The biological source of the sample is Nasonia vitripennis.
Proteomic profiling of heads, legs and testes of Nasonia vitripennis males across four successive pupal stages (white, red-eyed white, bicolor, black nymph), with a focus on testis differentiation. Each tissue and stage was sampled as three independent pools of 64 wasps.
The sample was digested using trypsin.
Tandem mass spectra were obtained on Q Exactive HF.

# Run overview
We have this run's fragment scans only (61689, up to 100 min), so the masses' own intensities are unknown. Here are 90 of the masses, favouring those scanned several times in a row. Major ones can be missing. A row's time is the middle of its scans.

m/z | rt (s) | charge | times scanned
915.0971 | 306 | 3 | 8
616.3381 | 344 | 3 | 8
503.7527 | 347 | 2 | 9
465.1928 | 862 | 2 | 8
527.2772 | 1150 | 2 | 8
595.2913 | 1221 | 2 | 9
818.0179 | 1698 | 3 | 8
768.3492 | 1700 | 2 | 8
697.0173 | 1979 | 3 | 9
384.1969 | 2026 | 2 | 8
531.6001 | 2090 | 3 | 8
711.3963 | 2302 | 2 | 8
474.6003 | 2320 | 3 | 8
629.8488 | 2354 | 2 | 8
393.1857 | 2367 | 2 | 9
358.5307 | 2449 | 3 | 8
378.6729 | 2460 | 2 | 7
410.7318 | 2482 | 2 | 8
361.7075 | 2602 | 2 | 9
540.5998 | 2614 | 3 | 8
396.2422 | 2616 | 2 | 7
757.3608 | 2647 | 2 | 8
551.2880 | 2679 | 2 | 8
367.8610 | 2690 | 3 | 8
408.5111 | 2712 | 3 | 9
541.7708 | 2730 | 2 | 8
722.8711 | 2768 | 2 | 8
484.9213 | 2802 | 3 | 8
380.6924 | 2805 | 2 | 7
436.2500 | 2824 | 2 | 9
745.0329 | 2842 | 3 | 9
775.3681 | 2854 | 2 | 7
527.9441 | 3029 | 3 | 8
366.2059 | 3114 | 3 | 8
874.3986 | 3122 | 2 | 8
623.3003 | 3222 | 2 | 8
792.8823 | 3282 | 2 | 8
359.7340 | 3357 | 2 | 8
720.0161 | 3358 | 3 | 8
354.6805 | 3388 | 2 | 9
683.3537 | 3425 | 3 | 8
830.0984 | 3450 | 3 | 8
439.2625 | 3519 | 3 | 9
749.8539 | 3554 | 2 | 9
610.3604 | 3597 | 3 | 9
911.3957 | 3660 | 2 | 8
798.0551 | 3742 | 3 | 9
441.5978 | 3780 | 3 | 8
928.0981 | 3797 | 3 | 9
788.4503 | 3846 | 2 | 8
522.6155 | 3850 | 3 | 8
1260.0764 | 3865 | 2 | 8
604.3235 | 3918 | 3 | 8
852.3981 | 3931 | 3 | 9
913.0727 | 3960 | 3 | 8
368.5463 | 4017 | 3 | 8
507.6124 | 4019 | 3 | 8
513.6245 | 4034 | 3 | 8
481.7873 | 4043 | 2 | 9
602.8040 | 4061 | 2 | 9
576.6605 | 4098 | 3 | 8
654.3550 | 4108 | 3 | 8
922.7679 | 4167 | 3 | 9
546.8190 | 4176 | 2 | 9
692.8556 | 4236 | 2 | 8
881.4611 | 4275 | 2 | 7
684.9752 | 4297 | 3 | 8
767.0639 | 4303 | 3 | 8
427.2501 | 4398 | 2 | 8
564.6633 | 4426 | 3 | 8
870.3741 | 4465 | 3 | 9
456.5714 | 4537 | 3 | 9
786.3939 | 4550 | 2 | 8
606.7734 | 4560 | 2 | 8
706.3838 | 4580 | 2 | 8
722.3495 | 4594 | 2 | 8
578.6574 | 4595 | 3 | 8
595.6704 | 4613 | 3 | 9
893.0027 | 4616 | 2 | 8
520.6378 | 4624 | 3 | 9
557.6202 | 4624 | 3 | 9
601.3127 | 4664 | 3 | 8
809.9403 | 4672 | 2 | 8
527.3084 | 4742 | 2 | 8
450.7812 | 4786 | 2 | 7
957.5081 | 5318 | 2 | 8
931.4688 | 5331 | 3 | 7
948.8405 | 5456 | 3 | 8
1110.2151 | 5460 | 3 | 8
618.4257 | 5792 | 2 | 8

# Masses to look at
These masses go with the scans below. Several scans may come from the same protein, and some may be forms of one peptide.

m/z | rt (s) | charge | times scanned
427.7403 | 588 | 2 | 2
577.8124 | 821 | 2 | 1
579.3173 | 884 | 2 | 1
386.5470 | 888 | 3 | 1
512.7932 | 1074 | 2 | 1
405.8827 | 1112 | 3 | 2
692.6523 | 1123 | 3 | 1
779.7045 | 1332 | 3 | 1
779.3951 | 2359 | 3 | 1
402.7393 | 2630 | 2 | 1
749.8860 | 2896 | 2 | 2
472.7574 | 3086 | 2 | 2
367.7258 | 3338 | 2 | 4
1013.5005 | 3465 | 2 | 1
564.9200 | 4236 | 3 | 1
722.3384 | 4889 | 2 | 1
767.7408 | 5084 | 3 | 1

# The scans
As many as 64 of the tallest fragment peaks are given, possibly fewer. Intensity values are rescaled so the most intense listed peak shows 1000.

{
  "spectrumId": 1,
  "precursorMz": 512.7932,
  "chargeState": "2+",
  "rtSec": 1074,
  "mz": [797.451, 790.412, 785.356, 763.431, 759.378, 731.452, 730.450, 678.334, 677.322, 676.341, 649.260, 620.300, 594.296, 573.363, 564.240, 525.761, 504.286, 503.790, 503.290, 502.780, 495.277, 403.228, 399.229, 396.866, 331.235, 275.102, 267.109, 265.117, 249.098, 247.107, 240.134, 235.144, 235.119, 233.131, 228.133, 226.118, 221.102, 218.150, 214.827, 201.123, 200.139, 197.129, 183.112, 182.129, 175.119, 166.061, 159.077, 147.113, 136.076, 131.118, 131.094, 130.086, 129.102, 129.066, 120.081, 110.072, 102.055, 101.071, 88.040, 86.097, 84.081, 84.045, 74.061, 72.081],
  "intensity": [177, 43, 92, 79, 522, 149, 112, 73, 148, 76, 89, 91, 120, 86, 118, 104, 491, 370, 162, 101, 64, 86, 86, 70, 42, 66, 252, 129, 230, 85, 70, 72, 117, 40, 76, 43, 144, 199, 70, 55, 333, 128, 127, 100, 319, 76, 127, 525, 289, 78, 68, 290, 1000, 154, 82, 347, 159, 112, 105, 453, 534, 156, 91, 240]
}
Top candidate: QVSHEILAK [99%]
Fragment assignments: 129.102 is y1-H2O; 84.081 is K-NH3 immonium; 147.113 is y1; 86.097 is L/I immonium; 503.790 is p-H2O^2; 110.072 is H immonium; 200.139 is a2; 130.086 is y1-NH3; 72.081 is V immonium; 218.150 is y2; 797.451 is y7; 102.055 is E immonium; 84.045 is E-H2O immonium; 677.322 is b6-NH3; 564.240 is b5-NH3; 101.071 is a1; 573.363 is y5; 399.229 is y7^2; 676.341 is b6-H2O; 228.133 is b2; 201.123 is y2-NH3; 790.412 is b7-NH3; 331.235 is y3

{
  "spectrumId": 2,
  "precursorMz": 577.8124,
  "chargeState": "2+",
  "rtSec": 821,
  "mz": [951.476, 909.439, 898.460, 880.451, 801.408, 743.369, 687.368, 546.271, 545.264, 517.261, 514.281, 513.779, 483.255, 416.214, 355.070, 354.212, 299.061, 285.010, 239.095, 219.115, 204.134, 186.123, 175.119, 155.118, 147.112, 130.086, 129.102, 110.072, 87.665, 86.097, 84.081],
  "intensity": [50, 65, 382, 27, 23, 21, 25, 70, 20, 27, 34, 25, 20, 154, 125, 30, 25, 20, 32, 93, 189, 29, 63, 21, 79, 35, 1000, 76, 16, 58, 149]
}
Top candidate: GAKPNGLTPDGK [99%]
Fragment assignments: 129.102 is y1-H2O; 898.460 is y9; 204.134 is y2; 416.214 is y4; 84.081 is K-NH3 immonium; 147.112 is y1; 86.097 is L/I immonium; 951.476 is b10; 130.086 is y1-NH3; 354.212 is b4; 186.123 is y2-H2O; 880.451 is y9-H2O; 517.261 is y5; 687.368 is y7; 513.779 is y10^2; 801.408 is y8; 483.255 is PNGLT internal

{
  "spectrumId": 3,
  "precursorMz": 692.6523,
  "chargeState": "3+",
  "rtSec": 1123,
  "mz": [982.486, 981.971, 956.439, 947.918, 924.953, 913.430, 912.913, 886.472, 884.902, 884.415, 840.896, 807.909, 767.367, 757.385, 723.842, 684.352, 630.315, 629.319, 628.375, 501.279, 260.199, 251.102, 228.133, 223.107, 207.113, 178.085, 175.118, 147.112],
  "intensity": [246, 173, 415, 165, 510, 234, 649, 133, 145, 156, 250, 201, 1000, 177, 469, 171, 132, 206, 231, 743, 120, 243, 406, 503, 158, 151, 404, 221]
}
Top candidate: YSGSFSGSSQSNQKEPTQR with an M+1 precursor [99%]
Fragment assignments: 767.367 is y14^2; 501.279 is y4; 912.913 is y17^2; 223.107 is a2; 723.842 is y13^2; 956.439 is y18^2; 175.118 is y1; 840.896 is y15^2; 251.102 is b2; 947.918 is y18-NH3^2; 884.415 is y16^2; 886.472 is y7; 630.315 is y5

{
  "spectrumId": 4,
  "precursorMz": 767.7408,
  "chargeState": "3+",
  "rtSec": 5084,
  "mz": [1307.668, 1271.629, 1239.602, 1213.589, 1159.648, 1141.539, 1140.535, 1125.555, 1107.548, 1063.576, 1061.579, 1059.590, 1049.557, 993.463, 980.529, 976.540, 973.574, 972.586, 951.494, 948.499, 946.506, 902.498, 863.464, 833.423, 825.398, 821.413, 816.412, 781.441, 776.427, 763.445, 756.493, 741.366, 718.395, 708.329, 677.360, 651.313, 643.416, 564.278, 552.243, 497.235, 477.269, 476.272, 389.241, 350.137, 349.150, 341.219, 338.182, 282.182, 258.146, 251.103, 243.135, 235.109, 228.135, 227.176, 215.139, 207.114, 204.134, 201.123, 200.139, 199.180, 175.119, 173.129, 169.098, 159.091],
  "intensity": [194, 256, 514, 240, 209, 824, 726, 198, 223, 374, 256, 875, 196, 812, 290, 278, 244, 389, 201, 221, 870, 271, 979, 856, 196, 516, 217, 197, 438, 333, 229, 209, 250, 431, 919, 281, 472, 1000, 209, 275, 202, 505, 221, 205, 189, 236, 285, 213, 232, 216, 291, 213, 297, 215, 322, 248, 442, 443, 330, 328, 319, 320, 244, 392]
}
Top candidate: AYNVDKFISSISLSVLPEYR [99%]
Fragment assignments: 564.278 is y4; 863.464 is y7; 677.360 is y5; 776.427 is y6; 1063.576 is y9; 175.119 is y1; 338.182 is y2; 976.540 is y8; 207.114 is a2; 1107.548 is b10-H2O; 235.109 is b2; 951.494 is b8; 1125.555 is b10; 1307.668 is b12-H2O; 349.150 is b3
Probable second peptide in the scan: VAHDEVGIGDFVLLDEISLEK (3+, m/z 766.74): 389.241 is y3; 476.272 is y4; 552.243 is b5; 651.313 is b6; 708.329 is b7; 718.395 is y6; 821.413 is b8; 833.423 is y7; 946.506 is y8; 993.463 is b10; 1059.590 is y9; 1140.535 is b11; 1239.602 is b12

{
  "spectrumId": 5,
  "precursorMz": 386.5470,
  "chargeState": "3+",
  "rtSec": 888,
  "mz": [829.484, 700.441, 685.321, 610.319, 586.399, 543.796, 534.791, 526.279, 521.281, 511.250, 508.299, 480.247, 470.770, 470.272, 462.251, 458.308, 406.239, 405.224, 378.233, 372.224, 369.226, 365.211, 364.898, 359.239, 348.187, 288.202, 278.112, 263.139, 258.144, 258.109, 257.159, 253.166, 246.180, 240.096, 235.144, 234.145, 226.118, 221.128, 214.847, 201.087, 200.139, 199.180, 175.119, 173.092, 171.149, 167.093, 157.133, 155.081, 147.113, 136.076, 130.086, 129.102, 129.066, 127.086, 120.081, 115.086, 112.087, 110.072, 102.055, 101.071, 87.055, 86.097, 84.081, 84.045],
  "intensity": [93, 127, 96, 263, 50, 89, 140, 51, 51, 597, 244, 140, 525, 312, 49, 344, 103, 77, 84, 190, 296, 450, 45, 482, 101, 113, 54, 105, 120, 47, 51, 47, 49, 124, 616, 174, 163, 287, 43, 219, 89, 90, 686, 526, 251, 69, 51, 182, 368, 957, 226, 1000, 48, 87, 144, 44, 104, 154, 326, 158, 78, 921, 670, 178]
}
Top candidate: AEQENKVALR [99%]
Fragment assignments: 86.097 is L/I immonium; 175.119 is y1; 84.081 is K-NH3 immonium; 173.092 is a2; 470.770 is y8-NH3^2; 359.239 is y3; 458.308 is y4; 102.055 is E immonium; 470.272 is y8-H2O^2; 201.087 is b2; 84.045 is E-H2O immonium; 101.071 is Q immonium; 534.791 is y9-H2O^2; 700.441 is y6; 288.202 is y2; 112.087 is R-NH3 immonium; 406.239 is y7-H2O^2; 829.484 is y7; 543.796 is y9^2; 87.055 is N immonium; 586.399 is y5

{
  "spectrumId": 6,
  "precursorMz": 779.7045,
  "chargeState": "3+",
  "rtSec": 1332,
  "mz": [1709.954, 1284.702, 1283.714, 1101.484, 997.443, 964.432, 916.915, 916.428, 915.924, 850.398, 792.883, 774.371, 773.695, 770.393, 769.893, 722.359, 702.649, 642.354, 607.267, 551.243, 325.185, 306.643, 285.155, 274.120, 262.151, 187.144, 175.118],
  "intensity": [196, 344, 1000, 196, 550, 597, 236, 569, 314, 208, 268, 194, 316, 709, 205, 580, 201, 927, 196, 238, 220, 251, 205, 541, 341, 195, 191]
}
Top candidate: no confident match

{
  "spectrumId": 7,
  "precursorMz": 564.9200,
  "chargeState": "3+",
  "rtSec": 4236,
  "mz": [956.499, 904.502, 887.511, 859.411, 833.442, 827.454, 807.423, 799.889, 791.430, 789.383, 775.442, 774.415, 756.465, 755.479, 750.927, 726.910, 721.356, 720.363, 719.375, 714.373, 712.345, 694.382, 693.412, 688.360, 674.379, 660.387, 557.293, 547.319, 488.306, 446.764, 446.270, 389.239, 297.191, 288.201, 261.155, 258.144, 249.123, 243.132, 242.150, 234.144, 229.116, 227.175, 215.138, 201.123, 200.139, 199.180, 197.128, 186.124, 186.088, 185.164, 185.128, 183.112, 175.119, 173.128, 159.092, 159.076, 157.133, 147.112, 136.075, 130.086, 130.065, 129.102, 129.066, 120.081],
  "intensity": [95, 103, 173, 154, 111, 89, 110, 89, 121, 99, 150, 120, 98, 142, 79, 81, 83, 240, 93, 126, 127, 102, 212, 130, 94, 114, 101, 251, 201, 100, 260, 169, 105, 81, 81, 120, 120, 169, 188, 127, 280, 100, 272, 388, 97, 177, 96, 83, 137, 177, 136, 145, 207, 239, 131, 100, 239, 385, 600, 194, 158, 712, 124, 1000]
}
Top candidate: unknown

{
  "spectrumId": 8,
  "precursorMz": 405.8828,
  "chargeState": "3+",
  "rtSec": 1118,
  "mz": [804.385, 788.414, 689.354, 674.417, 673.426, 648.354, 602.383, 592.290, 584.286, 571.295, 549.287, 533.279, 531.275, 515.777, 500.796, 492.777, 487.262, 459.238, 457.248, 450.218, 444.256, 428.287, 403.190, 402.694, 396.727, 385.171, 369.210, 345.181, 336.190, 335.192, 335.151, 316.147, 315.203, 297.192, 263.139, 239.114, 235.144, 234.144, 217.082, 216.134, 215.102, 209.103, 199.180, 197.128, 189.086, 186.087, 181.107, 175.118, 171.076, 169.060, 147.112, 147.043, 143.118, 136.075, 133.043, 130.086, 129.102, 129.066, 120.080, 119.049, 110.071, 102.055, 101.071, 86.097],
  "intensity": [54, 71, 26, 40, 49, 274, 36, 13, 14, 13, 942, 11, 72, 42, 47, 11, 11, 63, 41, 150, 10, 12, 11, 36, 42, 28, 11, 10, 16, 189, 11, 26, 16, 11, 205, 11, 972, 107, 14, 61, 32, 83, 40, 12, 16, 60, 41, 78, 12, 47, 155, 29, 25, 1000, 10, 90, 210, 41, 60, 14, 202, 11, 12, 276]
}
Top candidate: GQLLDEQKER [90%]
Fragment assignments: 86.097 is L/I immonium; 175.118 is y1; 459.238 is y7^2; 186.087 is b2; 804.385 is y6; 169.060 is b2-NH3; 515.777 is y8^2; 402.694 is y6^2; 689.354 is y5; 571.295 is y9-NH3^2; 101.071 is Q immonium; 102.055 is E immonium; 345.181 is y5^2

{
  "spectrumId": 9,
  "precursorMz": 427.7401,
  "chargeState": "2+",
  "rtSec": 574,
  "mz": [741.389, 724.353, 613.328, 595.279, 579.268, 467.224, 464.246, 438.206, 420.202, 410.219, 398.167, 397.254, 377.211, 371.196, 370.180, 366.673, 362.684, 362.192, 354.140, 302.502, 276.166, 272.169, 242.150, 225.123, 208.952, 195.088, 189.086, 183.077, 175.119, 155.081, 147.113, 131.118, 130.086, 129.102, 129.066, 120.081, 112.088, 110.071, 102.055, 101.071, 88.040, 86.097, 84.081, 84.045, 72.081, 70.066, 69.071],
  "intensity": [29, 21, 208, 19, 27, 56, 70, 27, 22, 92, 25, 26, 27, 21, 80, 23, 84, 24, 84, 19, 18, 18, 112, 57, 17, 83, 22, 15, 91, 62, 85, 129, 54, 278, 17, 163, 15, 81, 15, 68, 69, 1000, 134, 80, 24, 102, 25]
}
Top candidate: IQSEHLK [98%]
Fragment assignments: 86.097 is L/I immonium; 129.102 is y1-H2O; 613.328 is y5; 84.081 is K-NH3 immonium; 242.150 is b2; 147.113 is y1; 362.684 is y6-NH3^2; 354.140 is SEH internal; 110.071 is H immonium; 84.045 is E-H2O immonium; 101.071 is Q immonium; 225.123 is b2-NH3; 467.224 is SEHL internal; 130.086 is y1-NH3; 741.389 is y6; 397.254 is y3; 362.192 is y6-H2O^2; 371.196 is y6^2; 724.353 is y6-NH3; 595.279 is b5; 102.055 is E immonium

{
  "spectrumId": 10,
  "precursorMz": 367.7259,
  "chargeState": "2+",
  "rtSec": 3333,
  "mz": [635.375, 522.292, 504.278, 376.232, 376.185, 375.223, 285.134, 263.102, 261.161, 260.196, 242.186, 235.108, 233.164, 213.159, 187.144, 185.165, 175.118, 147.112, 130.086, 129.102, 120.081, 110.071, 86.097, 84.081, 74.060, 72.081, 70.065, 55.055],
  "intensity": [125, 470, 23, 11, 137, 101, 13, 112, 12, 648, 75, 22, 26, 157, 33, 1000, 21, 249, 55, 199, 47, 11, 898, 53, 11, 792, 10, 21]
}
Top candidate: no confident match

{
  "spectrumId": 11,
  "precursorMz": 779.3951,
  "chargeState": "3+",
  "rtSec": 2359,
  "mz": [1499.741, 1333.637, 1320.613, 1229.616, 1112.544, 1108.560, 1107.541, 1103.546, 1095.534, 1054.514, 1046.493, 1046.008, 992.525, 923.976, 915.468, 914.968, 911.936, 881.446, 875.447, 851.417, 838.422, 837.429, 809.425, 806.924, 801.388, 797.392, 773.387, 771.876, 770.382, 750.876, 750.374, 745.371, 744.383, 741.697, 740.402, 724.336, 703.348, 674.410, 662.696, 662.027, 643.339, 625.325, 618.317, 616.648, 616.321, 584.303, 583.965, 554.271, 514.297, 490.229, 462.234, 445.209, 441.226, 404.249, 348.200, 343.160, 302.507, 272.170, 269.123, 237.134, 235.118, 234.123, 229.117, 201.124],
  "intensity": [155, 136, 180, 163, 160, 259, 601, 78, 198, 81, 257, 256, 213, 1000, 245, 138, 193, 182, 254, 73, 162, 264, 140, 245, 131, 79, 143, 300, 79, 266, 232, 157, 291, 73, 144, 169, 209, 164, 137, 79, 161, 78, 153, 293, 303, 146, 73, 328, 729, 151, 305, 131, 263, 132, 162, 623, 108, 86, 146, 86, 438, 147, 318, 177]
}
Top candidate: LDNFPHITYKPEHTEPGNVK [99%]
Fragment assignments: 923.976 is y16^2; 514.297 is y5; 343.160 is b3; 1107.541 is y10; 235.118 is PH internal; 554.271 is y10^2; 229.117 is b2; 462.234 is a4; 744.383 is y7; 750.876 is y13^2 13C; 837.429 is b7; 441.226 is y8^2; 1046.008 is b18^2; 875.447 is y15^2; 806.924 is y14^2; 915.468 is y16-NH3^2; 750.374 is y13^2; 1095.534 is b19^2; 911.936 is b15^2; 881.446 is y8; 201.124 is a2; 724.336 is b6; 1229.616 is b10; 348.200 is PHI internal; 838.422 is b14-H2O^2; 643.339 is y6; 1499.741 is y13; 618.317 is y11^2; 490.229 is b4; 269.123 is PGN internal; 740.402 is PHITYK internal; 773.387 is p-H2O^3; 809.425 is a7; 914.968 is y16-H2O^2; 1054.514 is y18^2; 625.325 is y6-H2O; 741.697 is y19^3

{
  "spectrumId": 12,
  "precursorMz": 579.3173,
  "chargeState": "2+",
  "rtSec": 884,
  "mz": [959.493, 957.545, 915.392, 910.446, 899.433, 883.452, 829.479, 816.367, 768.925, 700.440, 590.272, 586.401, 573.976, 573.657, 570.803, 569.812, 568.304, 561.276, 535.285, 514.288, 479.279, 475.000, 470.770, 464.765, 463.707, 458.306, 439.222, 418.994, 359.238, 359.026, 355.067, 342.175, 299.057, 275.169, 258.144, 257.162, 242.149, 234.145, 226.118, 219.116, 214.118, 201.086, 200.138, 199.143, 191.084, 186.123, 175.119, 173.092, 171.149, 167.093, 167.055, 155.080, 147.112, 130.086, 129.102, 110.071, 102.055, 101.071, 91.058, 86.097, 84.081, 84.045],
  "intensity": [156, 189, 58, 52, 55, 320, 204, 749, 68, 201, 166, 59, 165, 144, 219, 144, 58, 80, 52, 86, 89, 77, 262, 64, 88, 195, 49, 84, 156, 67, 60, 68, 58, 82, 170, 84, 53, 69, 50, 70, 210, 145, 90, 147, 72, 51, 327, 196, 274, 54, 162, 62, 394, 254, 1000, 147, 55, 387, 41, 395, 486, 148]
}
Same neutral mass as scan 5, at another charge and at about the same time. Shared peaks include that scan's b2, y1, y3, y4, y5, y6 and y7.
Top candidate: AEQENKVALR [99%]
Fragment assignments: 84.081 is K-NH3 immonium; 86.097 is L/I immonium; 101.071 is Q immonium; 175.119 is y1; 470.770 is y8-NH3^2; 570.803 is p-NH3^2; 829.479 is y7; 700.440 is y6; 173.092 is a2; 458.306 is y4; 957.545 is y8; 359.238 is y3; 84.045 is E-H2O immonium; 201.086 is b2; 479.279 is y8^2; 586.401 is y5; 102.055 is E immonium; 535.285 is y9-NH3^2

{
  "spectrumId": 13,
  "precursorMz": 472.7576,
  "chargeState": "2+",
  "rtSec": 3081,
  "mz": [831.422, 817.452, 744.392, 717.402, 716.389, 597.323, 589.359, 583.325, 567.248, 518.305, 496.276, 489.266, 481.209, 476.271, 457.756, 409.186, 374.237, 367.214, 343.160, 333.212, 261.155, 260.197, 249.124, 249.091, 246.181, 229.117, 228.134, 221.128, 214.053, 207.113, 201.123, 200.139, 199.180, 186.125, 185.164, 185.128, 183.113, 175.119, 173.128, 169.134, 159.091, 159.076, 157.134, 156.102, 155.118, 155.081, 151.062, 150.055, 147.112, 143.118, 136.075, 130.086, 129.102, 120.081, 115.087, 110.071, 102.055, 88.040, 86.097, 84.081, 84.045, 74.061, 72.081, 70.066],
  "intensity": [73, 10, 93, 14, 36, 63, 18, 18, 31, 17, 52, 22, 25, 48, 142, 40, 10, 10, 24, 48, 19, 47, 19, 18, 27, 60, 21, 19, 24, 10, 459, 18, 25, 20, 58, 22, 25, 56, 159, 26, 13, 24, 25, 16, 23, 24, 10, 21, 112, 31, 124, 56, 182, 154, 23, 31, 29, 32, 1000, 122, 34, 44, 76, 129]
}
Top candidate: LSFTYSVK [99%]
Fragment assignments: 86.097 is L/I immonium; 201.123 is b2; 129.102 is y1-H2O; 173.128 is a2; 120.081 is F immonium; 136.075 is Y immonium; 84.081 is K-NH3 immonium; 147.112 is y1; 744.392 is y6; 72.081 is V immonium; 831.422 is y7; 597.323 is y5; 130.086 is y1-NH3; 496.276 is y4; 333.212 is y3; 74.061 is T immonium; 246.181 is y2; 183.113 is b2-H2O; 249.124 is FT internal; 221.128 is FT-CO internal

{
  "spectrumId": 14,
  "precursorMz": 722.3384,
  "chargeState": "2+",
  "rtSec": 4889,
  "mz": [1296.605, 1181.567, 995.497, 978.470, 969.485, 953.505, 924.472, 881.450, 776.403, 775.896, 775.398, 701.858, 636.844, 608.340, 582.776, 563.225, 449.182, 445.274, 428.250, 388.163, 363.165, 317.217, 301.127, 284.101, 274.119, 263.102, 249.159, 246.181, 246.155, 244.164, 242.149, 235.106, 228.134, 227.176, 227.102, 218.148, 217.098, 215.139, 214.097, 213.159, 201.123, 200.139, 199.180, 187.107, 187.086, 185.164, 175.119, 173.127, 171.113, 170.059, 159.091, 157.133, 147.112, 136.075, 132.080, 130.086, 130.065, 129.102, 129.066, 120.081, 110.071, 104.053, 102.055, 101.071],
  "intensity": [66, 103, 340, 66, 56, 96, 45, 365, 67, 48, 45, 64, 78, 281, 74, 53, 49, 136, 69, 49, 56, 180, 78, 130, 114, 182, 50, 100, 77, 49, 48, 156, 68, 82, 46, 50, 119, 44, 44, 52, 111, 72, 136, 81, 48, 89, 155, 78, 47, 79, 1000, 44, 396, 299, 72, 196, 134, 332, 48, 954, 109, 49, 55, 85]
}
Top candidate: FDWNC[Carbamidomethyl]LYQAVK [99%]
Fragment assignments: 159.091 is W immonium; 120.081 is F immonium; 147.112 is y1; 881.450 is y7; 995.497 is y8; 129.102 is y1-H2O; 136.075 is Y immonium; 608.340 is y5; 130.086 is y1-NH3; 263.102 is b2; 317.217 is y3; 235.106 is a2; 445.274 is y4; 274.119 is C[Carbamidomethyl]L internal; 1181.567 is y9; 246.181 is y2; 101.071 is Q immonium; 301.127 is WN internal; 582.776 is y9-NH3^2; 428.250 is y4-NH3; 978.470 is y8-NH3; 1296.605 is y10; 363.165 is YQA internal; 563.225 is b4; 388.163 is NC[Carbamidomethyl]L internal; 449.182 is b3; 171.113 is AV internal

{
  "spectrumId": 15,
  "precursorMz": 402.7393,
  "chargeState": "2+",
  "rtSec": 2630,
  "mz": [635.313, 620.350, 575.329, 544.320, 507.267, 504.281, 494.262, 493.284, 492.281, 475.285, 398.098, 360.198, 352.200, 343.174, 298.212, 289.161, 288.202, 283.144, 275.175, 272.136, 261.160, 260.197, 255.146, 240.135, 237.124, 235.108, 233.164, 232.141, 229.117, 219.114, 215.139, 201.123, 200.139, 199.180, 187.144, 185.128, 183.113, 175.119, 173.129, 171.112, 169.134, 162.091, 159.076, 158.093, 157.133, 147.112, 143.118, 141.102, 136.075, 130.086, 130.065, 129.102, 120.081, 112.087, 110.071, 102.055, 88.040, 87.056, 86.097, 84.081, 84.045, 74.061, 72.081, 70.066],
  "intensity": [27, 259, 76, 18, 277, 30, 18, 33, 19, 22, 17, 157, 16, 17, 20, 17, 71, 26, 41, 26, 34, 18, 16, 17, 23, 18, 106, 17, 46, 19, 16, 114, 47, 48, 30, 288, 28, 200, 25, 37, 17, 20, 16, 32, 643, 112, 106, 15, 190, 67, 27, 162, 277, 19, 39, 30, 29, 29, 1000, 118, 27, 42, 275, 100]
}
Top candidate: AILFANR [99%]
Fragment assignments: 86.097 is L/I immonium; 157.133 is a2; 185.128 is b2; 120.081 is F immonium; 507.267 is y4; 620.350 is y5; 175.119 is y1; 360.198 is y3; 233.164 is LF-CO internal; 261.160 is LF internal; 158.093 is y1-NH3; 87.056 is N immonium; 272.136 is y2-NH3; 298.212 is b3; 219.114 is FA internal; 112.087 is R-NH3 immonium; 343.174 is y3-NH3; 289.161 is y2

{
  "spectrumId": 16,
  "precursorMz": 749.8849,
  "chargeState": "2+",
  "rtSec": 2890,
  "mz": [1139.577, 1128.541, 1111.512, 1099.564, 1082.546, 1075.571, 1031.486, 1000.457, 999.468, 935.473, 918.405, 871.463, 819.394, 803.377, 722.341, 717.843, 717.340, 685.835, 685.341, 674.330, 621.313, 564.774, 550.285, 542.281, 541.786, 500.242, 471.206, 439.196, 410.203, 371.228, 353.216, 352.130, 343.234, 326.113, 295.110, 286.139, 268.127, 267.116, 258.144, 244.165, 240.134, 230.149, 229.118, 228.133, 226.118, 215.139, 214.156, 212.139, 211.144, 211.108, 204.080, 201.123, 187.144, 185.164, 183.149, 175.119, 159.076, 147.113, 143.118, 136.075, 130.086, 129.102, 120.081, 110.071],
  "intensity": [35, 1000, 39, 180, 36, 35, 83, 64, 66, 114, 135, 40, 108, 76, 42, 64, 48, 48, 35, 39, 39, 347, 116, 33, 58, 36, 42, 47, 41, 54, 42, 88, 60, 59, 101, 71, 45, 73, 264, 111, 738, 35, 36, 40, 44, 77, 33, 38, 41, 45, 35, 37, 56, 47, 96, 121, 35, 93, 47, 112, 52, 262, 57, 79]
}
Top candidate: GTVIPIDENTHFR [99%]
Fragment assignments: 1128.541 is y9; 240.134 is b3-H2O; 564.774 is y9^2; 258.144 is b3; 918.405 is y7; 175.119 is y1; 183.149 is IP-CO internal; 1031.486 is y8; 110.071 is H immonium; 803.377 is y6; 343.234 is a4; 120.081 is F immonium; 371.228 is b4; 353.216 is b4-H2O; 211.144 is IP internal; 1111.512 is y9-NH3; 621.313 is y10^2; 674.330 is y5; 201.123 is TV internal; 229.118 is ID internal; 159.076 is b2; 230.149 is a3; 542.281 is y4-H2O

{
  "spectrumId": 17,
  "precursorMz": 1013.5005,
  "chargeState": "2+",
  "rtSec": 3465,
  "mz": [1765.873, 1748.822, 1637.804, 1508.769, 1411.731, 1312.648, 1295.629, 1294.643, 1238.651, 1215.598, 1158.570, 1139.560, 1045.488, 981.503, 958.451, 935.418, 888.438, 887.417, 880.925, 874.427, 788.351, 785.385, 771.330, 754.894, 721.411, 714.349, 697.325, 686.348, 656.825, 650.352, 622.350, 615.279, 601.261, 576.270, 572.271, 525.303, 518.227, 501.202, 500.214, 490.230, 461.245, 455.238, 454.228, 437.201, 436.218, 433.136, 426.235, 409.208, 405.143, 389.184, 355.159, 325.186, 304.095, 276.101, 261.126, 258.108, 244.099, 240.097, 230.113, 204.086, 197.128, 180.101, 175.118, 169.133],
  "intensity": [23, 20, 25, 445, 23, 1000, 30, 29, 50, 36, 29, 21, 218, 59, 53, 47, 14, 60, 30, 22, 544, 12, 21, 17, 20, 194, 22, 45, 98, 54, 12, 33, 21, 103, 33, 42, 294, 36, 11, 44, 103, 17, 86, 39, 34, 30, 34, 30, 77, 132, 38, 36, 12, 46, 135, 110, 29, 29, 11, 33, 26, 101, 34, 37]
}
Top candidate: LM[Oxidation]QEPVPGISAVPDDTNAR [99%]
Fragment assignments: 1312.648 is y13; 788.351 is y7; 1508.769 is y15; 518.227 is b4; 1045.488 is y10; 714.349 is b6; 261.126 is b2; 389.184 is b3; 258.108 is QE internal; 576.270 is y5; 461.245 is y4; 656.825 is y13^2; 454.228 is b4-CH4SO; 405.143 is M[Oxidation]QE internal; 887.417 is y8; 981.503 is b9; 650.352 is b6-CH4SO; 958.451 is y9; 1238.651 is b12; 276.101 is M[Oxidation]Q internal; 686.348 is a6; 490.230 is a4; 525.303 is PGISAV internal; 355.159 is QEP internal; 325.186 is b3-CH4SO; 501.202 is b4-NH3; 1215.598 is y12; 426.235 is PGISA internal; 175.118 is y1; 615.279 is b5; 1295.629 is y13-NH3; 1294.643 is y13-H2O; 1158.570 is y11; 240.097 is QE-H2O internal; 197.128 is b2-CH4SO; 1637.804 is y16; 1765.873 is y17; 1411.731 is y14; 874.427 is y17-H2O^2; 697.325 is b6-NH3; 771.330 is y7-NH3; 1139.560 is b11; 1748.822 is y17-NH3; 754.894 is y15^2; 500.214 is b4-H2O; 230.113 is QE-CO internal

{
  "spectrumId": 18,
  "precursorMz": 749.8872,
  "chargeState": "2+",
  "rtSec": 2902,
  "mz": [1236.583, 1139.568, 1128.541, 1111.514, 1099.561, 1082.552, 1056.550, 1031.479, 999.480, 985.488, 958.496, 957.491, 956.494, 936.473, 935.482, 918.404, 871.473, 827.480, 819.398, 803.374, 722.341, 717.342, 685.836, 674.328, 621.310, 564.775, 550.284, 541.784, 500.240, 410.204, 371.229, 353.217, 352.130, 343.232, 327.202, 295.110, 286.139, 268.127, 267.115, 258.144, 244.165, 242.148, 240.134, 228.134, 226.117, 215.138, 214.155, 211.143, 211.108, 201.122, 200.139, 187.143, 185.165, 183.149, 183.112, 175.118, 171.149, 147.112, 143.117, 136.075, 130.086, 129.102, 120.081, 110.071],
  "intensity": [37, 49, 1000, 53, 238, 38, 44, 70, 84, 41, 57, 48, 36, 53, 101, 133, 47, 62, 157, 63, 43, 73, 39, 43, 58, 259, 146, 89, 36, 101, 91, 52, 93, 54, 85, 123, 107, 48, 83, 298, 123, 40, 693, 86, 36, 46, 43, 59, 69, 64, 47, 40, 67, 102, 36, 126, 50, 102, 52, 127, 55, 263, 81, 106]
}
Same precursor as scan 16 and at about the same time. Shared peaks include scan 16's y1, y5, y6, y7, y8, y9, y9^2 and y10^2.
Top candidate: GTVIPIDENTHFR [99%]
Fragment assignments: 1128.541 is y9; 240.134 is b3-H2O; 258.144 is b3; 564.775 is y9^2; 918.404 is y7; 175.118 is y1; 110.071 is H immonium; 183.149 is IP-CO internal; 371.229 is b4; 120.081 is F immonium; 1031.479 is y8; 201.122 is TV internal; 803.374 is y6; 211.143 is IP internal; 621.310 is y10^2; 343.232 is a4; 1111.514 is y9-NH3; 353.217 is b4-H2O; 674.328 is y5; 183.112 is TV-H2O internal

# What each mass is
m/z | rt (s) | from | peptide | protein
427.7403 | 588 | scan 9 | IQSEHLK | Tetratricopeptide repeat protein 1 (A0A7M7QUZ1)
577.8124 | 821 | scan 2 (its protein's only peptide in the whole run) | GAKPNGLTPDGK | Myotrophin (A0A7M7G8I7) (rests on one peptide)
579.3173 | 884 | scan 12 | AEQENKVALR | Vitellogenin domain-containing protein (A0A7M7G7H4)
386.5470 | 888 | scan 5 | AEQENKVALR | Vitellogenin domain-containing protein (A0A7M7G7H4)
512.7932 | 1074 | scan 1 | QVSHEILAK | Vitellogenin domain-containing protein (A0A7M7G7H4)
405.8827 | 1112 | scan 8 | GQLLDEQKER | Vitellogenin domain-containing protein (A0A7M7G7H4)
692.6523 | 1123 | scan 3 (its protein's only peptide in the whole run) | YSGSFSGSSQSNQKEPTQR with an M+1 precursor | USP domain-containing protein (A0A7M7QIW8) (rests on one peptide)
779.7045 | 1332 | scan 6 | unknown | -
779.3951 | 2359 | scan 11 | LDNFPHITYKPEHTEPGNVK | Vitellogenin domain-containing protein (A0A7M7G7H4)
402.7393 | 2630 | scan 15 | AILFANR | Tetratricopeptide repeat protein 1 (A0A7M7QUZ1)
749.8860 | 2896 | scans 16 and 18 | GTVIPIDENTHFR | Vitellogenin domain-containing protein (A0A7M7G7H4)
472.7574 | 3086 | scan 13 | LSFTYSVK | Vitellogenin domain-containing protein (A0A7M7G7H4)
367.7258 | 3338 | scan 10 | unknown | -
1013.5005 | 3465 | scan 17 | LM[Oxidation]QEPVPGISAVPDDTNAR | UBC core domain-containing protein (A0A7M7TBU3)
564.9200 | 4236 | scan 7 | unknown | -
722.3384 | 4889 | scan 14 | FDWNC[Carbamidomethyl]LYQAVK | Vitellogenin domain-containing protein (A0A7M7G7H4)
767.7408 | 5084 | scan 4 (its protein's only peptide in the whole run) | AYNVDKFISSISLSVLPEYR | N-acetyltransferase domain-containing protein (A0A7M7QWP9) (rests on one peptide)

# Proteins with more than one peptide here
- Scans 1, 5, 8, 11, 12, 13, 14, 16 and 18: 7 peptides of Vitellogenin domain-containing protein (A0A7M7G7H4). These scans cover residues 1208-1217, 1243-1253, 1268-1276, 1286-1313, 1410-1419 and 1451-1463 of its 1525 residues.
- Scans 9 and 15: 2 peptides of Tetratricopeptide repeat protein 1 (A0A7M7QUZ1). These scans cover residues 99-105 and 140-146 of its 275 residues.